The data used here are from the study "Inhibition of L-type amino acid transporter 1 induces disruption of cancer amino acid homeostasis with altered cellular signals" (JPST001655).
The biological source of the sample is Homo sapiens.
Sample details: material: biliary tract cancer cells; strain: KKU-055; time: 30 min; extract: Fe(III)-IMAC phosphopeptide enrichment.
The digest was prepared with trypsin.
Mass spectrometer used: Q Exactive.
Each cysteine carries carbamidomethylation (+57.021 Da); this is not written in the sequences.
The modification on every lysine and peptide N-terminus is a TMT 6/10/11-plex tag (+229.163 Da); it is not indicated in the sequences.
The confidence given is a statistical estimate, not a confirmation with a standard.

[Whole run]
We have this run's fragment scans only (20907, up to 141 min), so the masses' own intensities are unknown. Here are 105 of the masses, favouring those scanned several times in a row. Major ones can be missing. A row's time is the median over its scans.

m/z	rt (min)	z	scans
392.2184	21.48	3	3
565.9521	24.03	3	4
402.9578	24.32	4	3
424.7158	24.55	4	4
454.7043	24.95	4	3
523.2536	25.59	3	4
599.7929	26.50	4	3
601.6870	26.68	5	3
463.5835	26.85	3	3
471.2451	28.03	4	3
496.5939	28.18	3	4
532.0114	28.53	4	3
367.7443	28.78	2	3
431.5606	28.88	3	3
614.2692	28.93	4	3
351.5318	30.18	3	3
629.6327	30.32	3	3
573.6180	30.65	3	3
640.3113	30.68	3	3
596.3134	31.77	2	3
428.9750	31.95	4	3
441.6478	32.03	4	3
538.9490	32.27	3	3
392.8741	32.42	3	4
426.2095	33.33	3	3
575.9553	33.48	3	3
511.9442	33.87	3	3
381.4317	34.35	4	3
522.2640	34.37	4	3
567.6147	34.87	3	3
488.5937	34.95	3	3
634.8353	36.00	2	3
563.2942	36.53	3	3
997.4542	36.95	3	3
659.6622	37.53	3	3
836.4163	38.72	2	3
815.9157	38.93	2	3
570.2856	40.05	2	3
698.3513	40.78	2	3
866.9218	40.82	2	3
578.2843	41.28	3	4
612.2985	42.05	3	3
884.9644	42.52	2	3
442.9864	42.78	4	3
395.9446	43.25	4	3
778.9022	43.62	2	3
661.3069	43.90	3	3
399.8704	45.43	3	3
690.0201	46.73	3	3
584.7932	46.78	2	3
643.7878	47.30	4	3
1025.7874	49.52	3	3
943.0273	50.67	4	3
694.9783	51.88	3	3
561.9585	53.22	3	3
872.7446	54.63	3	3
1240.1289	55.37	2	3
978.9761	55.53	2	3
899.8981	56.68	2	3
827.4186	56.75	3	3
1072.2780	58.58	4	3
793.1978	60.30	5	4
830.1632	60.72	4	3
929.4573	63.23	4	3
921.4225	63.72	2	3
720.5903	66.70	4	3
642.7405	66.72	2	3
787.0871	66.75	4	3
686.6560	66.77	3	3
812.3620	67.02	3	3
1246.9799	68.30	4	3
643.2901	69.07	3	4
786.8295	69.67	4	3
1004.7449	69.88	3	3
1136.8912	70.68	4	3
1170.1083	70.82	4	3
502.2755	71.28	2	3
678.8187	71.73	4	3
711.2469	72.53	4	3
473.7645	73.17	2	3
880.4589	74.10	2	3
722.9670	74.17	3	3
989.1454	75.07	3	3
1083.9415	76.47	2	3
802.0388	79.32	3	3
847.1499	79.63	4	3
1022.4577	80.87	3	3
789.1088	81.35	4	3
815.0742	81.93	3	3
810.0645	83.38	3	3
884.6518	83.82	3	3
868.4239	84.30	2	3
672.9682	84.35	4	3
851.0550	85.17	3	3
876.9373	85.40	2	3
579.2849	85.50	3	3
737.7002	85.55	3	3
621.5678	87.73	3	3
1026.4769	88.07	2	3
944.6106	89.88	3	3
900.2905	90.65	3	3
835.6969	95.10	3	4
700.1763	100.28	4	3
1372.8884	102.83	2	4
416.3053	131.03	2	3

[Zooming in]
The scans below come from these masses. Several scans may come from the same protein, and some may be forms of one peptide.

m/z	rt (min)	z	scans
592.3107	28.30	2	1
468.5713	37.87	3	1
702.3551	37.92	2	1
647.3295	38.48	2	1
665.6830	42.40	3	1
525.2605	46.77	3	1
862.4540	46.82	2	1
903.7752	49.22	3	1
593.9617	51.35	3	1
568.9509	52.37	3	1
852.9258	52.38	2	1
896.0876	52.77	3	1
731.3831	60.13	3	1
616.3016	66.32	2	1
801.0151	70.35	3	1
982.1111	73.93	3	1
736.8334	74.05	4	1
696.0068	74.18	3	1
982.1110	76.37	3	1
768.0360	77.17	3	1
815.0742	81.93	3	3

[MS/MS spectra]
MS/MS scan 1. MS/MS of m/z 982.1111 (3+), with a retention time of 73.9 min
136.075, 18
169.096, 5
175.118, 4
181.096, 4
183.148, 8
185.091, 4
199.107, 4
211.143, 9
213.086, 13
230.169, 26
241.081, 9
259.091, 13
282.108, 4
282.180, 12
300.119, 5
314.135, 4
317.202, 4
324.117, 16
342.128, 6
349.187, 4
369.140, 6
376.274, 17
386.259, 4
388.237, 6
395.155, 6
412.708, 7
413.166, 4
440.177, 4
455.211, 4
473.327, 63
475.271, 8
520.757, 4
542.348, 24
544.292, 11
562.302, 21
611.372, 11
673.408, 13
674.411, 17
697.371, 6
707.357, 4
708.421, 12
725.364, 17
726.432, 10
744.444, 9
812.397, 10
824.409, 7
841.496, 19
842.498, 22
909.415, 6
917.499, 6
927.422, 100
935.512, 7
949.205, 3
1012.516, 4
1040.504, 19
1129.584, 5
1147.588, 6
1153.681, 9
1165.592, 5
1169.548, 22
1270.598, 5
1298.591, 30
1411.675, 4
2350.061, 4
Fragment assignments: Imm-Y = 136.075; internal-AP = 169.096; internal-PS = 185.091; internal-PD = 213.086; intact tag = 230.169; internal-EE-H2O = 241.081; internal-EE = 259.091; internal-PDS-H2O = 282.108; internal-PDS = 300.119; b1 = 317.202; y1 = 376.274; b2 = 388.237; y5++ = 412.708; y2 = 473.327; b3 = 475.271; y3-H3PO4 = 542.348; b4-H2O = 544.292; b4 = 562.302; a5 = 697.371; b5-H2O = 707.357; b5 = 725.364; y5-H3PO4 = 726.432; b6 = 812.397; y5 = 824.409; b7-H2O = 909.415; b7 = 927.422; a8 = 1012.516; b8 = 1040.504; b9 = 1169.548; a10 = 1270.598; b10 = 1298.591; b11 = 1411.675
Ranked matches:
1. SASSYSDIEEIAT[+79.9663]PDSSAPSS[+79.9663]PK (prob. 55%)
2. SASSYSDIEEIATPDS[+79.9663]SAPSS[+79.9663]PK (prob. 25%)
3. SASSYSDIEEIATPDSS[+79.9663]APSS[+79.9663]PK (prob. 20%)
From: Neuron navigator 1 (NAV1, Q8NEY1)

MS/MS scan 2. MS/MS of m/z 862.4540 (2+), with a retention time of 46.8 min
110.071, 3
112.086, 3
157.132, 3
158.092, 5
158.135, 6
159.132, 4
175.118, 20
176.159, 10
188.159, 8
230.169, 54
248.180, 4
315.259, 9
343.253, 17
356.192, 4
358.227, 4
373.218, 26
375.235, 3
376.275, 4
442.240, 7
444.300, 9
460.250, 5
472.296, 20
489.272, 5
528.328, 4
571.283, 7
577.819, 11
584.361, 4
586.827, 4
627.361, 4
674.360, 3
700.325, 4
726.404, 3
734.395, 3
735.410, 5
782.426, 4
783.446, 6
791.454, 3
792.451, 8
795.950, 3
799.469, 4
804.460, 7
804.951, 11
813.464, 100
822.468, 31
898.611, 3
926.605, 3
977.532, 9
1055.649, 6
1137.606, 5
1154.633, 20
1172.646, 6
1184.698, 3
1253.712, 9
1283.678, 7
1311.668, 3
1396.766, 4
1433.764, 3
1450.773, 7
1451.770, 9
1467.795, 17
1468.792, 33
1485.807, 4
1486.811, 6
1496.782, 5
Fragment assignments: Imm-R-NH3 = 112.086; y1-NH3 = 158.092; y1 = 175.118; intact tag = 230.169; a1 = 315.259; b1 = 343.253; y3-NH3 = 356.192; y3 = 373.218; y4-H3PO4 = 442.240; a2 = 444.300; b2 = 472.296; b5++ = 528.328; y5-H3PO4 = 571.283; y8-H3PO4++ = 577.819; internal-EPK = 584.361; b7-H3PO4++ = 627.361; y6-H3PO4 = 700.325; b9-H3PO4++ = 726.404; p-H3PO4++ = 813.464; a4 = 898.611; b4 = 926.605; b5 = 1055.649; y8-H3PO4 = 1154.633; b6 = 1184.698; b7-H3PO4 = 1253.712; y9-H3PO4 = 1283.678
Ranked matches:
1. LEPKEES[+79.9663]PTR (prob. 99%)
From: NAD-dependent protein deacylase sirtuin-6 (SIRT6, Q8N6T7)

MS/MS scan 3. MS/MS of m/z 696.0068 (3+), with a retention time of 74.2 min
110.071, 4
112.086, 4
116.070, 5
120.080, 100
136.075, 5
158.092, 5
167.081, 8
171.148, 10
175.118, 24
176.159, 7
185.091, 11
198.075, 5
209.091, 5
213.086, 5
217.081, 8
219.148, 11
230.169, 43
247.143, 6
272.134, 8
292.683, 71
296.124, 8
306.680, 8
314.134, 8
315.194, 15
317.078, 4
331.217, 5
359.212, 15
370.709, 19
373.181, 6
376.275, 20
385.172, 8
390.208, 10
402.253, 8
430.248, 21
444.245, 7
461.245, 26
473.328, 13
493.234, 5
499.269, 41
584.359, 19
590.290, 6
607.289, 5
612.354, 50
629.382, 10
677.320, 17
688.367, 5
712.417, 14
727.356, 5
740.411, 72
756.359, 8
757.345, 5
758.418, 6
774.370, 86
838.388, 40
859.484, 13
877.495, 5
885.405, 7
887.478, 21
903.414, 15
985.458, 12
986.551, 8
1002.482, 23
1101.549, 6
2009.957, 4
Fragment assignments: Imm-R-NH3 = 112.086; Imm-F = 120.080; y1-NH3 = 158.092; internal-PS-H2O = 167.081; y1 = 175.118; internal-PS = 185.091; internal-SE = 217.081; internal-FV-CO = 219.148; intact tag = 230.169; internal-FV = 247.143; y2-NH3 = 272.134; internal-EPS-H2O = 296.124; internal-EPS = 314.134; a1 = 331.217; b1 = 359.212; y3-NH3 = 373.181; internal-PSEA = 385.172; y3 = 390.208; a2 = 402.253; b2 = 430.248; y4 = 461.245; y9-NH3++ = 493.234; b3-H3PO4 = 499.269; y5 = 590.290; b4-H3PO4 = 612.354; y6 = 677.320; b5-H3PO4 = 740.411; y7-H2O = 756.359; y7-NH3 = 757.345; y7 = 774.370; b5 = 838.388; y8-H2O = 885.405; b6-H3PO4 = 887.478; y8 = 903.414; b6 = 985.458; b7-H3PO4 = 986.551; y9 = 1002.482; y10 = 1101.549
Ranked matches:
1. EAS[+79.9663]LQFVVEPSEATNR (prob. 99%)
From: Centromere protein C (CENPC, Q03188)

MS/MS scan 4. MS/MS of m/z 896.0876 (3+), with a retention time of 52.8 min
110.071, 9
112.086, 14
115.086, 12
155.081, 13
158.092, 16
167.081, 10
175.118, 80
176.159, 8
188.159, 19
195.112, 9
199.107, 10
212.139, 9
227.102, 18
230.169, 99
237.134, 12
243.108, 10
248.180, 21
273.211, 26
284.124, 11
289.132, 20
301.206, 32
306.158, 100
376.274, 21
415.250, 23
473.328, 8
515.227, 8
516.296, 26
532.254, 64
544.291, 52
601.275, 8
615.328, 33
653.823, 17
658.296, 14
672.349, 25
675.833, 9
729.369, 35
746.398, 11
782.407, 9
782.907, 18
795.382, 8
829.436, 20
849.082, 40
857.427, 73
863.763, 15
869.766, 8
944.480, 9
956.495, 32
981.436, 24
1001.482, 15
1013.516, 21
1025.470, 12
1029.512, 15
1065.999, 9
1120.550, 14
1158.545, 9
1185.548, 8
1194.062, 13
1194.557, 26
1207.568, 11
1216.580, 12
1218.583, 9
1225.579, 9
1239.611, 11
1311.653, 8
Fragment assignments: Imm-R-NH3 = 112.086; internal-GP = 155.081; y1-NH3 = 158.092; y1 = 175.118; internal-PP = 195.112; internal-PE-CO = 199.107; internal-PE = 227.102; intact tag = 230.169; internal-GGQ = 243.108; a1 = 273.211; internal-GPE = 284.124; y2-NH3 = 289.132; b1 = 301.206; y2 = 306.158; b2 = 415.250; y4-NH3 = 515.227; a3 = 516.296; y4 = 532.254; b3 = 544.291; y5-H3PO4 = 601.275; b4 = 615.328; b5 = 672.349; b6 = 729.369; b14++ = 782.407; a7 = 829.436; b7 = 857.427; b8 = 956.495; b9 = 1013.516; y9-H3PO4 = 1025.470; b11 = 1239.611
Ranked matches:
1. ANEAGGQVGPEAPRPPETS[+79.9663]PEMR (prob. 98%)
From: EH domain-binding protein 1-like protein 1 (EHBP1L1, Q8N3D4)

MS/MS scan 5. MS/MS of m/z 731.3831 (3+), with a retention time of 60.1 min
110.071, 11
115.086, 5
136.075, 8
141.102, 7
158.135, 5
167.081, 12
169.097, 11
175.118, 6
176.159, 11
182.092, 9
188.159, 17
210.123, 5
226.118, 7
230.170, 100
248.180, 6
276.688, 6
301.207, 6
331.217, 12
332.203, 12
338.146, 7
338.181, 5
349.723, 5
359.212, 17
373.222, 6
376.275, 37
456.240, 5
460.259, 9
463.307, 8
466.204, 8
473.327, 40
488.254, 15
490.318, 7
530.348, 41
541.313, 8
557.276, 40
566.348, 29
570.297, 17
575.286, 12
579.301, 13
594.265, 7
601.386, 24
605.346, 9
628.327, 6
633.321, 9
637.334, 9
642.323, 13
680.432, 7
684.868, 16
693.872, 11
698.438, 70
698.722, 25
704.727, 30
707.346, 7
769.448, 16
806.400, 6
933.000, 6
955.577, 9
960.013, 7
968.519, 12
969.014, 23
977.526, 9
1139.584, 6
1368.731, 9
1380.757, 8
Fragment assignments: internal-PA-CO = 141.102; internal-PA = 169.097; internal-PAG = 226.118; intact tag = 230.170; a1 = 331.217; y5++ = 349.723; b1 = 359.212; y1 = 376.275; b6-H2O++ = 456.240; a2 = 460.259; y2 = 473.327; b2 = 488.254; y3 = 530.348; b3-H2O = 557.276; b8-H2O++ = 570.297; b3 = 575.286; b8++ = 579.301; y4 = 601.386; b10-H3PO4++ = 642.323; y5 = 698.438; p-H3PO4+++ = 698.722; b8-H2O = 1139.584
Ranked matches:
1. EESPTRIN[+0.9840]GS[+79.9663]IPAGPK (prob. 90%)
From: NAD-dependent protein deacylase sirtuin-6 (SIRT6, Q8N6T7)

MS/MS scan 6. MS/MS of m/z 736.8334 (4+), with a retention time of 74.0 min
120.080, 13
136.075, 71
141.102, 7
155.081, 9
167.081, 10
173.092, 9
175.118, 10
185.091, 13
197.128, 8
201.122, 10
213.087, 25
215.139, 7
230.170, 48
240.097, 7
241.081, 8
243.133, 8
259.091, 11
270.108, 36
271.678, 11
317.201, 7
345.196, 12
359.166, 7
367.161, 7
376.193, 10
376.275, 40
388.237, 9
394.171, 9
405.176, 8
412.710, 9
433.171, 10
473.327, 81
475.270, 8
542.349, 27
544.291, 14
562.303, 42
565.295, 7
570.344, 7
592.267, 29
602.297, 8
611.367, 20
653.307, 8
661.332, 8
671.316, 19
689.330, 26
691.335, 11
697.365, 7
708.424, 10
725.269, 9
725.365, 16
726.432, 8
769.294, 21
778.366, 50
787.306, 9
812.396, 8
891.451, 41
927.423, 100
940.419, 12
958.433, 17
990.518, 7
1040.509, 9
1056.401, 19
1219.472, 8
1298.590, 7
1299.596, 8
Fragment assignments: Imm-Y = 136.075; internal-PS-H2O = 167.081; internal-PS = 185.091; internal-PD = 213.087; internal-IE-CO = 215.139; intact tag = 230.170; internal-EE-H2O = 241.081; internal-IE = 243.133; internal-EE = 259.091; y3-H3PO4++ = 271.678; b1 = 317.201; y1 = 376.275; b2 = 388.237; y5++ = 412.710; y2 = 473.327; b3 = 475.270; y3-H3PO4 = 542.349; b4-H2O = 544.291; b4 = 562.303; a5 = 697.365; b5 = 725.365; y5-H3PO4 = 726.432; b6 = 812.396; b7 = 927.423; b8 = 1040.509; b10 = 1298.590; b10 13C = 1299.596
Ranked matches:
1. SASSYSDIEEIAT[+79.9663]PDSSAPSS[+79.9663]PK (prob. 50%)
2. SASSYSDIEEIATPDSS[+79.9663]APSS[+79.9663]PK (prob. 25%)
3. SASSYSDIEEIATPDS[+79.9663]SAPSS[+79.9663]PK (prob. 20%)
From: Neuron navigator 1 (NAV1, Q8NEY1)

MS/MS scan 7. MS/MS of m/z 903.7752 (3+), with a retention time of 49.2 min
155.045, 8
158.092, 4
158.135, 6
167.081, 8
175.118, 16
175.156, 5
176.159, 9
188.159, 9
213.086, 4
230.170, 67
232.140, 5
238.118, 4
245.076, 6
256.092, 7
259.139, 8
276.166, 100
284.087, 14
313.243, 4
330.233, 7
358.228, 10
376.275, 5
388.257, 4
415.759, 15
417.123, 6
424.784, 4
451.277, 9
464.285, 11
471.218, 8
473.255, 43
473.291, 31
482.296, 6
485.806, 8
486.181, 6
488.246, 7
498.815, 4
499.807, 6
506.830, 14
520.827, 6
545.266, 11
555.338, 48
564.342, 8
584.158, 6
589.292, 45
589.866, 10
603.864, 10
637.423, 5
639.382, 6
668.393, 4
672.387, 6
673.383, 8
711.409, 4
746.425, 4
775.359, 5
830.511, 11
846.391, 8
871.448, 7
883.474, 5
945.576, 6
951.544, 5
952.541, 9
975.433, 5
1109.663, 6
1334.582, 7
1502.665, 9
Fragment assignments: y1-NH3 = 158.092; y1 = 175.118; internal-PD = 213.086; intact tag = 230.170; y2-NH3 = 259.139; y2 = 276.166; a1 = 330.233; b1 = 358.228; b3++ = 415.759; b4++ = 464.285; y4-NH3 = 471.218; b2 = 473.255; internal-DK = 473.291; y4 = 488.246; b5++ = 520.827; b6-H3PO4++ = 555.338; y5 = 589.292; b7-H3PO4++ = 603.864; b8-H3PO4++ = 639.382; b10-H3PO4++ = 711.409; y7 = 775.359; b3 = 830.511; y8 = 846.391; b13-H3PO4++ = 883.474; y9 = 975.433; b6-H3PO4 = 1109.663; y13 = 1334.582; y15 = 1502.665
Ranked matches:
1. QDKPLS[+79.9663]PAGSSQEAADTPDTR (prob. 99%)
From: Probable splicing factor YJU2B (YJU2B, P13994)

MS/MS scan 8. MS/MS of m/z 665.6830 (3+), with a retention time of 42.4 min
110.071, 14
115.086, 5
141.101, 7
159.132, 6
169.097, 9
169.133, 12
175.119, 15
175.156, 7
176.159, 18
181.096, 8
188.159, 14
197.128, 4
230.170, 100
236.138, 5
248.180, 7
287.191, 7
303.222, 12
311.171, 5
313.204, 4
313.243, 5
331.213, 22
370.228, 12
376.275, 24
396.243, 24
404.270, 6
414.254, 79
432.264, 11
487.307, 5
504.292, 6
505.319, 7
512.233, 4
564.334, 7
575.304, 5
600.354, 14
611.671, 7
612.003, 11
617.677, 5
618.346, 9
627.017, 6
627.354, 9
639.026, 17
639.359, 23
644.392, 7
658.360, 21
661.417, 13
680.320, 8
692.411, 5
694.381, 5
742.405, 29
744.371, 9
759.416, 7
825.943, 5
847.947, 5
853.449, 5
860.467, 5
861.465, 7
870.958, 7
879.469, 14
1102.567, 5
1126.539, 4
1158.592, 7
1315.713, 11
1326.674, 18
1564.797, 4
Fragment assignments: intact tag = 230.170; a1 = 303.222; internal-PVN = 311.171; b1 = 331.213; y1 = 376.275; b2-H3PO4 = 414.254; y2-H2O = 487.307; y2 = 505.319; b2 = 512.233; y3-NH3 = 644.392; y9++ = 658.360; y3 = 661.417; b4 = 680.320; y11++ = 742.405; y4-NH3 = 759.416; y5-NH3 = 860.467; y7-NH3 = 1102.567; y9 = 1315.713
Ranked matches:
1. TT[+79.9663]PAPVNQTDREK (prob. 85%)
2. T[+79.9663]TPAPVNQTDREK (prob. 10%)
From: Neuron navigator 1 (NAV1, Q8NEY1)

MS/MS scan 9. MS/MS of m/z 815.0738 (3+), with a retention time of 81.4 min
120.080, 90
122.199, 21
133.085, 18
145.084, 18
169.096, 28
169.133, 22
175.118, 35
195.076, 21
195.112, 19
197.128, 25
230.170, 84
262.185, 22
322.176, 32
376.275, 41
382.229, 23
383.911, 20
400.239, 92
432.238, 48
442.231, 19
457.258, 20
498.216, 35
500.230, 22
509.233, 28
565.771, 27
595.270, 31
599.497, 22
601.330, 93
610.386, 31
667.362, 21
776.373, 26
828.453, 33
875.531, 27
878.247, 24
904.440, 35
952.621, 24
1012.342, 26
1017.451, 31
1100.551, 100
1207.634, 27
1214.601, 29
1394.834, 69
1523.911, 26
Fragment assignments: y1 = 175.118; intact tag = 230.170; b2-H3PO4 = 400.239; b2 = 498.216; b3 = 595.270; y6 = 776.373; y7 = 904.440; b7 = 1017.451; y9 = 1100.551; y10 = 1214.601
Ranked matches:
1. ST[+79.9663]PPPNNLVNPVQELETER (prob. 65%)
2. S[+79.9663]TPPPNNLVNPVQELETER (prob. 25%)
From: EH domain-binding protein 1 (EHBP1, Q8NDI1)

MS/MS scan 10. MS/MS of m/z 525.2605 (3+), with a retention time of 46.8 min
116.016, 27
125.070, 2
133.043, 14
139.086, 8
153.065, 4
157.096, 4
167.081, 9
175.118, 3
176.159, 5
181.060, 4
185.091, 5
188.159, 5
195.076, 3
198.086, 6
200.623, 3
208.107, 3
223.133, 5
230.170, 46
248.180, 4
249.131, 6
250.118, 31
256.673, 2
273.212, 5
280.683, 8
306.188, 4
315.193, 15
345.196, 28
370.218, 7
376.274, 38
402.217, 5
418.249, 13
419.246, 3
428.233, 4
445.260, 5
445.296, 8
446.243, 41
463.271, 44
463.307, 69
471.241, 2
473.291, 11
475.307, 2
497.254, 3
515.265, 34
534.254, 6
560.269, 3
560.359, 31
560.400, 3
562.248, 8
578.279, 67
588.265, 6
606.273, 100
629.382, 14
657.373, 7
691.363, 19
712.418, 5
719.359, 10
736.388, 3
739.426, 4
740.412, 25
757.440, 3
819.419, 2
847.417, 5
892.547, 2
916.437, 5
Fragment assignments: Imm-C(cam) = 133.043; internal-PS-CO = 157.096; internal-PS-H2O = 167.081; internal-PS = 185.091; intact tag = 230.170; y3++ = 280.683; y4-H3PO4++ = 315.193; b1 = 345.196; y1 = 376.274; a2 = 418.249; b2-H2O = 428.233; y2-H2O = 445.296; b2 = 446.243; y2 = 463.307; y3 = 560.359; a3 = 578.279; b3-H2O = 588.265; b3 = 606.273; y4-H3PO4 = 629.382; a4 = 691.363; b4 = 719.359; y5-H3PO4 = 757.440; a5 = 819.419; b5 = 847.417; b6-H3PO4 = 916.437
Ranked matches:
1. DTCIQS[+79.9663]PSK (prob. 99%)
From: Centromere protein C (CENPC, Q03188)

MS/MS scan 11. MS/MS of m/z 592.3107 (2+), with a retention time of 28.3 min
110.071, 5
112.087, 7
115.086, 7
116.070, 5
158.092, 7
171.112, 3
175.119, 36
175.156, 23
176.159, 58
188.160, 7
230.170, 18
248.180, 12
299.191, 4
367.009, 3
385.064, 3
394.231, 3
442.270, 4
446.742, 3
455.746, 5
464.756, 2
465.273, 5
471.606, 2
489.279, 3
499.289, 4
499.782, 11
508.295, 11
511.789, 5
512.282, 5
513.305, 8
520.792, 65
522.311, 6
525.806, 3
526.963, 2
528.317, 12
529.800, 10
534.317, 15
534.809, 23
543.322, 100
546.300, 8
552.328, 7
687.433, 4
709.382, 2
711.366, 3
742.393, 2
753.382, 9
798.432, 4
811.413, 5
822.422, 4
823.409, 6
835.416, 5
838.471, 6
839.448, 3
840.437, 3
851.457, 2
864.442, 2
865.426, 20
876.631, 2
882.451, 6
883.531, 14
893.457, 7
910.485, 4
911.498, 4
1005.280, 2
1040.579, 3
Fragment assignments: none made
Ranked matches: unidentified

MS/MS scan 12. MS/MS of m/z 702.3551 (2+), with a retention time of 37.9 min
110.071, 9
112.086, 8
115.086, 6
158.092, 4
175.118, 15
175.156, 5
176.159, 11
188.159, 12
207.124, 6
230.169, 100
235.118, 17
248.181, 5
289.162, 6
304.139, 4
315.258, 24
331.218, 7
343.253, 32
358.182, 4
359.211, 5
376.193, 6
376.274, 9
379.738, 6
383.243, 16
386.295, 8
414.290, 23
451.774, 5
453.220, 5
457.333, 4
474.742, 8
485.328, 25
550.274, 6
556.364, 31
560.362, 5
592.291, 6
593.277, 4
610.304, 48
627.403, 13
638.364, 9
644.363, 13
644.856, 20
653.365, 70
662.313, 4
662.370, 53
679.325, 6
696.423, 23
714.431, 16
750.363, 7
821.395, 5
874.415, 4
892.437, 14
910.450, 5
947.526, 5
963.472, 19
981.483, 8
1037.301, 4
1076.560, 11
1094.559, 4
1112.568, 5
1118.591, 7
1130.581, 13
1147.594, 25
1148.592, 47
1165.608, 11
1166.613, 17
Fragment assignments: Imm-H = 110.071; Imm-R-NH3 = 112.086; y1-NH3 = 158.092; y1 = 175.118; internal-PH-CO = 207.124; intact tag = 230.169; internal-PH = 235.118; y3 = 289.162; a1 = 315.258; b1 = 343.253; y4-H2O = 358.182; y4 = 376.193; a2 = 386.295; b2 = 414.290; a3 = 457.333; b3 = 485.328; b4 = 556.364; y6-H2O = 592.291; y6-NH3 = 593.277; y6 = 610.304; b5 = 627.403; p-H3PO4++ = 653.365; y7-H3PO4 = 679.325; b6-H3PO4 = 696.423; y8-H3PO4 = 750.363; y9-H3PO4 = 821.395; y10-H3PO4 = 892.437; y11-H3PO4 = 963.472
Ranked matches:
1. LAAAAS[+79.9663]PHSGGR (prob. 99%)
From: Pericentrin (PCNT, O95613)

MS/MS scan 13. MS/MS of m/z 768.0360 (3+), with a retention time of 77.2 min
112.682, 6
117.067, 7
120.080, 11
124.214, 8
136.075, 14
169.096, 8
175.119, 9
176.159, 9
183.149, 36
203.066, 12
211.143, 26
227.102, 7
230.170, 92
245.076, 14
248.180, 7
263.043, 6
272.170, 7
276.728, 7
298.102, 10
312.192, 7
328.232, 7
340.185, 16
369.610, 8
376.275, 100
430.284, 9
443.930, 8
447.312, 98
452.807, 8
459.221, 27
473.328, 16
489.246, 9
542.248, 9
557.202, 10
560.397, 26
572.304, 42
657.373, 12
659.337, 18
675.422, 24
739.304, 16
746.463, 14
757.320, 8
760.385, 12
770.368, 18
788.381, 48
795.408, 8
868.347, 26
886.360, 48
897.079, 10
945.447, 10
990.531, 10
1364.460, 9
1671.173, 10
Fragment assignments: internal-PL-CO = 183.149; internal-SD = 203.066; internal-PL = 211.143; internal-EP = 227.102; intact tag = 230.170; internal-DE = 245.076; internal-EPL = 340.185; y1 = 376.275; y2-NH3 = 430.284; y2 = 447.312; b2-H3PO4 = 459.221; internal-PLESD = 542.248; b2 = 557.202; y3 = 560.397; b3-H3PO4 = 572.304; b4-H3PO4 = 659.337; y4 = 675.422; b4-H2O = 739.304; y5 = 746.463; b4 = 757.320; b5-H3PO4 = 788.381; b5-H2O = 868.347; b5 = 886.360; y7 = 990.531
Ranked matches:
1. CS[+79.9663]LSEPLESDEADLAK (prob. 99%)
From: Centromere protein C (CENPC, Q03188)

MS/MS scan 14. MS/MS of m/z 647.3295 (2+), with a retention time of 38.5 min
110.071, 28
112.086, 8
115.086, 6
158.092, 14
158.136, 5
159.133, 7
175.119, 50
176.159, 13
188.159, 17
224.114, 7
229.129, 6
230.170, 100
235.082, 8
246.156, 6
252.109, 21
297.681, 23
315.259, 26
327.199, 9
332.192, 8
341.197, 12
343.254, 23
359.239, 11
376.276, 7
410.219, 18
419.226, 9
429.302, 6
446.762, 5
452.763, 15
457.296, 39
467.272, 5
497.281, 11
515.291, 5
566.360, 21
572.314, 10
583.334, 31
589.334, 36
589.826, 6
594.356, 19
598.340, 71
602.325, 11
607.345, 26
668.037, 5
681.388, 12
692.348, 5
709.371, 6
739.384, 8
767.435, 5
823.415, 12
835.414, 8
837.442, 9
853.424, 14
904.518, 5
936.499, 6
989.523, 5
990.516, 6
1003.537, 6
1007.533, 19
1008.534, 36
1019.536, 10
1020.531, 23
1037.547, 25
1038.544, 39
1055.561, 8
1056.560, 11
Fragment assignments: Imm-H = 110.071; Imm-R-NH3 = 112.086; y1-NH3 = 158.092; y1 = 175.119; y2-NH3 = 229.129; intact tag = 230.170; y2 = 246.156; a1 = 315.259; b4-H2O++ = 332.192; b4++ = 341.197; b1 = 343.254; y3 = 359.239; b6-H3PO4++ = 419.226; a2 = 429.302; b2 = 457.296; y5-H3PO4 = 515.291; a3 = 566.360; b3 = 594.356; p-H3PO4++ = 598.340; y6-H3PO4 = 602.325; b4 = 681.388; y7-H3PO4 = 739.384; b6-H3PO4 = 837.442; y8-H3PO4 = 853.424
Ranked matches:
1. INHSSS[+79.9663]LAR (prob. 70%)
2. INHSS[+79.9663]SLAR (prob. 30%)
From: Protein furry homolog-like (FRYL, O94915)

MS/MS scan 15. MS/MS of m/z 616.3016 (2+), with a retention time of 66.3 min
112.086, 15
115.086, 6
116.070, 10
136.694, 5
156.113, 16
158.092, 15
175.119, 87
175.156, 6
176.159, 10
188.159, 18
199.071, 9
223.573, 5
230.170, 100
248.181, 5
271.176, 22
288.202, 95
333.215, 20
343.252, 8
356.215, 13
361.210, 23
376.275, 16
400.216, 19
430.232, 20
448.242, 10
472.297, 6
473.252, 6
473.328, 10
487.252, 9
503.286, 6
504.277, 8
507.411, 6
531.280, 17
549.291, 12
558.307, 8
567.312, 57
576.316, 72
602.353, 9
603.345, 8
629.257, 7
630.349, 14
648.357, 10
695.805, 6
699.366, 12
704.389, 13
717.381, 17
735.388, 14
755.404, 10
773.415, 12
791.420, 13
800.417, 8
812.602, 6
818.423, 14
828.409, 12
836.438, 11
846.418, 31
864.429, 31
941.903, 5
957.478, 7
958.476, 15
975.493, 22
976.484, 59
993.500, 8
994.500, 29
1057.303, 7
Fragment assignments: Imm-R-NH3 = 112.086; y1-NH3 = 158.092; y1 = 175.119; intact tag = 230.170; y2-NH3 = 271.176; y2 = 288.202; a1 = 333.215; b1 = 361.210; y3-NH3 = 400.216; b2-H3PO4 = 430.232; y4-NH3 = 487.252; y4 = 504.277; b3-H3PO4 = 531.280; p-H3PO4++ = 567.312; y5 = 603.345; b3 = 629.257; b4-H3PO4 = 630.349; y6 = 704.389; b5-H3PO4 = 717.381; y7-H3PO4 = 773.415; b6-H3PO4 = 846.418
Ranked matches:
1. MS[+79.9663]TVSELR (prob. 80%)
2. MST[+79.9663]VSELR (prob. 20%)
From: Kinesin-like protein KIF2C (KIF2C, Q99661)

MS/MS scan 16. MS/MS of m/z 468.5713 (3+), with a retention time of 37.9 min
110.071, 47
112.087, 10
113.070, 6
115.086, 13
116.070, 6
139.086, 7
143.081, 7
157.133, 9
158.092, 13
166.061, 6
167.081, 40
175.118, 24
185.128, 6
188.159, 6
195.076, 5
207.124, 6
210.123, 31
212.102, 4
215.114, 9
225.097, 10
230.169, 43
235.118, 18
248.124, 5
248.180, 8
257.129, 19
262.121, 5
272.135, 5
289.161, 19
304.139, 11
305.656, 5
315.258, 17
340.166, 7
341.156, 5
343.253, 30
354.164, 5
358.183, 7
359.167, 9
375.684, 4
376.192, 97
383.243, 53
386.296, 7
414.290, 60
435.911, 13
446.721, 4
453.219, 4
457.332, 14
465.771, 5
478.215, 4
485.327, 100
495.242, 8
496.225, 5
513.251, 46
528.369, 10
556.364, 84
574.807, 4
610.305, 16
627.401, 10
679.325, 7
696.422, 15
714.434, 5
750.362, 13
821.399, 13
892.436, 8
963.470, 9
The same neutral mass as scan 12, at another charge and at about the same time. Shared peaks include scan 12's b2, b3, b4, b5, y1, y3, y4 and y6.
Fragment assignments: Imm-H = 110.071; Imm-R-NH3 = 112.087; internal-AA-CO = 115.086; internal-AA = 143.081; y1-NH3 = 158.092; y1 = 175.118; internal-PH-CO = 207.124; y2-NH3 = 215.114; internal-HS = 225.097; intact tag = 230.169; internal-PH = 235.118; y5-H2O++ = 248.124; y5++ = 257.129; y3-NH3 = 272.135; y3 = 289.161; y6++ = 305.656; a1 = 315.258; y7-H3PO4++ = 340.166; b1 = 343.253; y4-H2O = 358.183; y4-NH3 = 359.167; y8-H3PO4++ = 375.684; y4 = 376.192; a2 = 386.296; b2 = 414.290; p-H3PO4+++ = 435.911; y10-H3PO4++ = 446.721; a3 = 457.332; b8-H3PO4++ = 465.771; b3 = 485.327; y5-H2O = 495.242; y5-NH3 = 496.225; y5 = 513.251; a4 = 528.369; b4 = 556.364; y6 = 610.305; b5 = 627.401; y7-H3PO4 = 679.325; b6-H3PO4 = 696.422; y8-H3PO4 = 750.362; y9-H3PO4 = 821.399; y10-H3PO4 = 892.436; y11-H3PO4 = 963.470
Ranked matches:
1. LAAAAS[+79.9663]PHSGGR (prob. 99%)
From: Pericentrin (PCNT, O95613)

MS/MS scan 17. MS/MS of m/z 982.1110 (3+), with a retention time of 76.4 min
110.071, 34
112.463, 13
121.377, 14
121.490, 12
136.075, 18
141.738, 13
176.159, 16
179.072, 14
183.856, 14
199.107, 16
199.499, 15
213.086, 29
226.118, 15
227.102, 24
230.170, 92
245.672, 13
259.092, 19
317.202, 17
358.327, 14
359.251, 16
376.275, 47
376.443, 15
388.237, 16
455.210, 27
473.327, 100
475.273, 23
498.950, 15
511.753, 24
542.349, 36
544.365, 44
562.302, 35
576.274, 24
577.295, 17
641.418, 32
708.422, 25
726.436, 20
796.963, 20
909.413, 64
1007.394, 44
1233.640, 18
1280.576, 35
Fragment assignments: Imm-Y = 136.075; internal-TP = 199.107; internal-PD = 213.086; intact tag = 230.170; internal-EE = 259.092; b1 = 317.202; y1-NH3 = 359.251; y1 = 376.275; b2 = 388.237; y2 = 473.327; b3 = 475.273; y3-H3PO4 = 542.349; b4 = 562.302; y5-H3PO4 = 726.436; b7-H3PO4 = 909.413; b7 = 1007.394; b10-H3PO4 = 1280.576
Ranked matches:
1. SASSYS[+79.9663]DIEEIATPDSSAPSS[+79.9663]PK (prob. 80%)
2. SASS[+79.9663]YSDIEEIATPDSSAPSS[+79.9663]PK (prob. 5%)
From: Neuron navigator 1 (NAV1, Q8NEY1)

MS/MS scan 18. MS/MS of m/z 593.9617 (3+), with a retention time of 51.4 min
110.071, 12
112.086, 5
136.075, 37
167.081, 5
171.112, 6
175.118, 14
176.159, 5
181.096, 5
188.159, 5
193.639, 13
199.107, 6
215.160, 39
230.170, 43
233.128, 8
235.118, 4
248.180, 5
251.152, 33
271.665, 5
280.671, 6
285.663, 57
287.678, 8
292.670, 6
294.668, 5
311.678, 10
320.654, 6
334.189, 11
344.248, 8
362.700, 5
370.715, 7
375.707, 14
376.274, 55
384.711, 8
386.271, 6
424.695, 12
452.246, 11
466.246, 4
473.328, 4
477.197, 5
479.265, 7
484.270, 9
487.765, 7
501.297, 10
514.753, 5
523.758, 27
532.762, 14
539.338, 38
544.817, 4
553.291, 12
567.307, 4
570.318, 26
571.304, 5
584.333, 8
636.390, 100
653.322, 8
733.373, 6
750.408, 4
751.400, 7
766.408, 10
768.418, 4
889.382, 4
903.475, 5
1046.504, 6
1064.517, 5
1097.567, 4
Fragment assignments: Imm-R-NH3 = 112.086; Imm-Y = 136.075; internal-PT-CO = 171.112; internal-PT-H2O = 181.096; b1++ = 193.639; internal-PT = 199.107; intact tag = 230.170; b2++ = 251.152; b3-H3PO4++ = 285.663; b4-H3PO4++ = 334.189; y1 = 376.274; b5-H3PO4++ = 384.711; b1 = 386.271; b5-H2O++ = 424.695; b6-H3PO4++ = 466.246; internal-PTYD = 477.197; b2-NH3 = 484.270; b2 = 501.297; b7-H3PO4++ = 523.758; y2 = 539.338; b3-H3PO4 = 570.318; y3 = 636.390; b5-H3PO4 = 768.418; b7-H3PO4 = 1046.504
Ranked matches:
1. RDS[+79.9663]PTYDPYK (prob. 98%)
From: CLK4-associating serine/arginine rich protein (CLASRP, Q8N2M8)

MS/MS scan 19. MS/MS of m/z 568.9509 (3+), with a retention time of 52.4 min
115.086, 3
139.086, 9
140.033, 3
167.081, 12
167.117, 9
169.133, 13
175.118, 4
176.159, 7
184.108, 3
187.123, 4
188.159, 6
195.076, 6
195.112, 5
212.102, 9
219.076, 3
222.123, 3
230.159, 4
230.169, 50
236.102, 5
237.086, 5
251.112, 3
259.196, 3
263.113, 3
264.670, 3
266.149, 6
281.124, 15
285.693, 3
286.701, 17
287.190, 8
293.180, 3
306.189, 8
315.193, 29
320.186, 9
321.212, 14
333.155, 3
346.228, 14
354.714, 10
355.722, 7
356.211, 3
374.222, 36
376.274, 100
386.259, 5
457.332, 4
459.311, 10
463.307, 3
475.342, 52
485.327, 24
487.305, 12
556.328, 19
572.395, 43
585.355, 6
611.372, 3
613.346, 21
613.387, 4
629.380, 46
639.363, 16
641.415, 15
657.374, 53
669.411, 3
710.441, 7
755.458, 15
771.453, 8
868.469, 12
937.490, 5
Fragment assignments: internal-PN-CO = 184.108; internal-PN = 212.102; intact tag = 230.169; a1 = 259.196; y3++ = 286.701; b1 = 287.190; y4-H3PO4++ = 321.212; a2 = 346.228; b2-H2O = 356.211; b2 = 374.222; y1 = 376.274; y2-H2O = 457.332; a3 = 459.311; y2 = 475.342; b3 = 487.305; b4-H3PO4 = 556.328; y3 = 572.395; y4-H3PO4 = 641.415; b5-H3PO4 = 657.374; y5-H3PO4 = 755.458; b7-H3PO4 = 868.469
Ranked matches:
1. GSIS[+79.9663]TPNS[+79.9663]PVK (prob. 60%)
2. GSIST[+79.9663]PNS[+79.9663]PVK (prob. 40%)
From: Tetratricopeptide repeat protein 28 (TTC28, Q96AY4)

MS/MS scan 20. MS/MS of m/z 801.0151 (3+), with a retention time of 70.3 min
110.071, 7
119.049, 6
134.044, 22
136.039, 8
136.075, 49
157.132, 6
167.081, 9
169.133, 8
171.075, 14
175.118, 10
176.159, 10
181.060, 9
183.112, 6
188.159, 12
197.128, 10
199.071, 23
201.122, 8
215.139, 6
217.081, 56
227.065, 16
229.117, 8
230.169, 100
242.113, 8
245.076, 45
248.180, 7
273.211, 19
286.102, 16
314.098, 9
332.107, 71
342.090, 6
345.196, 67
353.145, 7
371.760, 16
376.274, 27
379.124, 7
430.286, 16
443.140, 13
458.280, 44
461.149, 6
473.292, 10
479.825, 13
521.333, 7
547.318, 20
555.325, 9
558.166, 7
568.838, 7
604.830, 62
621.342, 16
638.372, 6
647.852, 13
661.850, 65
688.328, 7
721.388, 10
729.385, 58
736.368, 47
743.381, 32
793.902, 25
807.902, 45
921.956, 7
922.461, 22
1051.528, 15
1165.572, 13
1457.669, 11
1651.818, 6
Fragment assignments: y1 = 134.044; Imm-Y = 136.075; internal-LD-CO = 201.122; y2-H3PO4 = 217.081; internal-DE-H2O = 227.065; internal-LD = 229.117; intact tag = 230.169; internal-DE = 245.076; y3-H3PO4 = 332.107; b1 = 345.196; a2 = 430.286; b2 = 458.280; y4-H3PO4 = 461.149; internal-DK = 473.292; b5++ = 547.318; b6++ = 604.830; b3 = 621.342; b7++ = 661.850; b4 = 736.368; b8++ = 743.381; b9++ = 807.902; b11++ = 921.956
Ranked matches:
1. DIYDKDNYELDEDT[+79.9663]D (prob. 99%)
From: Zinc finger MYM-type protein 2 (ZMYM2, Q9UBW7)

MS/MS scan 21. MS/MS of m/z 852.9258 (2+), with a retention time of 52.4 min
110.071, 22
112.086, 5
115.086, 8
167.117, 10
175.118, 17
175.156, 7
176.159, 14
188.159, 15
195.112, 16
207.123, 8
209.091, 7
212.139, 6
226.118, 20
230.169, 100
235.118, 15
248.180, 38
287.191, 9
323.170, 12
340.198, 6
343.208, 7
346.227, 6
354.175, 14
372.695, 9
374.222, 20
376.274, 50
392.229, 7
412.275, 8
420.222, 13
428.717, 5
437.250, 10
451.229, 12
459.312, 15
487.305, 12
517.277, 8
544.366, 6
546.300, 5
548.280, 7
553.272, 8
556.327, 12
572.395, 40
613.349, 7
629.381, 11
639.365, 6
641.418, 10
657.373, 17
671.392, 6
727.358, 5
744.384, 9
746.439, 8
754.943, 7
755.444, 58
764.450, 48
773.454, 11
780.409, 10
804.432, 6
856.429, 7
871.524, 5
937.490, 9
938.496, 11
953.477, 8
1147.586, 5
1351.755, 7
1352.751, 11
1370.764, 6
Fragment assignments: intact tag = 230.169; b1 = 287.191; a2 = 346.227; b2 = 374.222; y1 = 376.274; a3 = 459.312; b3 = 487.305; b4-H3PO4 = 556.327; y3 = 572.395; y4-H3PO4 = 641.418; b5-H3PO4 = 657.373
Ranked matches:
1. GSIS[+79.9663]TPNS[+79.9663]PVK (prob. 60%)
2. GSIST[+79.9663]PNS[+79.9663]PVK (prob. 35%)
From: Tetratricopeptide repeat protein 28 (TTC28, Q96AY4)

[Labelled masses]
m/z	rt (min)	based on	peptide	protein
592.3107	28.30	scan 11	unknown	-
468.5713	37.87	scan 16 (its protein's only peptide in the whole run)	LAAAAS[+79.9663]PHSGGR	PCNT (rests on one peptide)
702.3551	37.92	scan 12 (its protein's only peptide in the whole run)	LAAAAS[+79.9663]PHSGGR	PCNT (rests on one peptide)
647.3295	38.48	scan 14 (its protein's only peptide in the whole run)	INHSSS[+79.9663]LAR (site uncertain)	FRYL (rests on one peptide)
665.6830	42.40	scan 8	TT[+79.9663]PAPVNQTDREK (site uncertain)	NAV1
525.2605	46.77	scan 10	DTCIQS[+79.9663]PSK	CENPC
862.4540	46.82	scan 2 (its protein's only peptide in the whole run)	LEPKEES[+79.9663]PTR	SIRT6 (rests on one peptide)
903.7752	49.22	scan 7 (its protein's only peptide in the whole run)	QDKPLS[+79.9663]PAGSSQEAADTPDTR	YJU2B (rests on one peptide)
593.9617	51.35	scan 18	RDS[+79.9663]PTYDPYK	CLASRP
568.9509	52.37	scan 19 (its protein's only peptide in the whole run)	GSIS[+79.9663]TPNS[+79.9663]PVK (site uncertain)	TTC28 (rests on one peptide)
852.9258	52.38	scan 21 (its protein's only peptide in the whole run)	GSIS[+79.9663]TPNS[+79.9663]PVK (site uncertain)	TTC28 (rests on one peptide)
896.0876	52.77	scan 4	ANEAGGQVGPEAPRPPETS[+79.9663]PEMR	EHBP1L1
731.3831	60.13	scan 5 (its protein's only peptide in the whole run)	EESPTRIN[+0.9840]GS[+79.9663]IPAGPK	SIRT6 (rests on one peptide)
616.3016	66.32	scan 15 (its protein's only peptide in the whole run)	MS[+79.9663]TVSELR (site uncertain)	KIF2C (rests on one peptide)
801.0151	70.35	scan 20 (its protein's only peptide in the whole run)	DIYDKDNYELDEDT[+79.9663]D	ZMYM2 (rests on one peptide)
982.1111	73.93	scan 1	SASSYSDIEEIAT[+79.9663]PDSSAPSS[+79.9663]PK (site uncertain)	NAV1
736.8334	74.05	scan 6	SASSYSDIEEIAT[+79.9663]PDSSAPSS[+79.9663]PK (site uncertain)	NAV1
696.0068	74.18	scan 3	EAS[+79.9663]LQFVVEPSEATNR	CENPC
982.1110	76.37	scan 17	SASSYS[+79.9663]DIEEIATPDSSAPSS[+79.9663]PK (site uncertain)	NAV1
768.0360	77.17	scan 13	CS[+79.9663]LSEPLESDEADLAK	CENPC
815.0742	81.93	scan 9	ST[+79.9663]PPPNNLVNPVQELETER (site uncertain)	EHBP1

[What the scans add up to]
- Scans 1, 6, 8 and 17: 2 peptides of Neuron navigator 1 (NAV1, Q8NEY1). These scans cover residues 726-738 and 1233-1255 of its 1877 residues.
- Scans 2 and 5: 2 peptides of NAD-dependent protein deacylase sirtuin-6 (SIRT6, Q8N6T7). These scans cover residues 297-316 of its 355 residues.
- Scans 3, 10 and 13: 3 peptides of Centromere protein C (CENPC, Q03188). These scans cover residues 68-76, 94-109 and 612-627 of its 943 residues.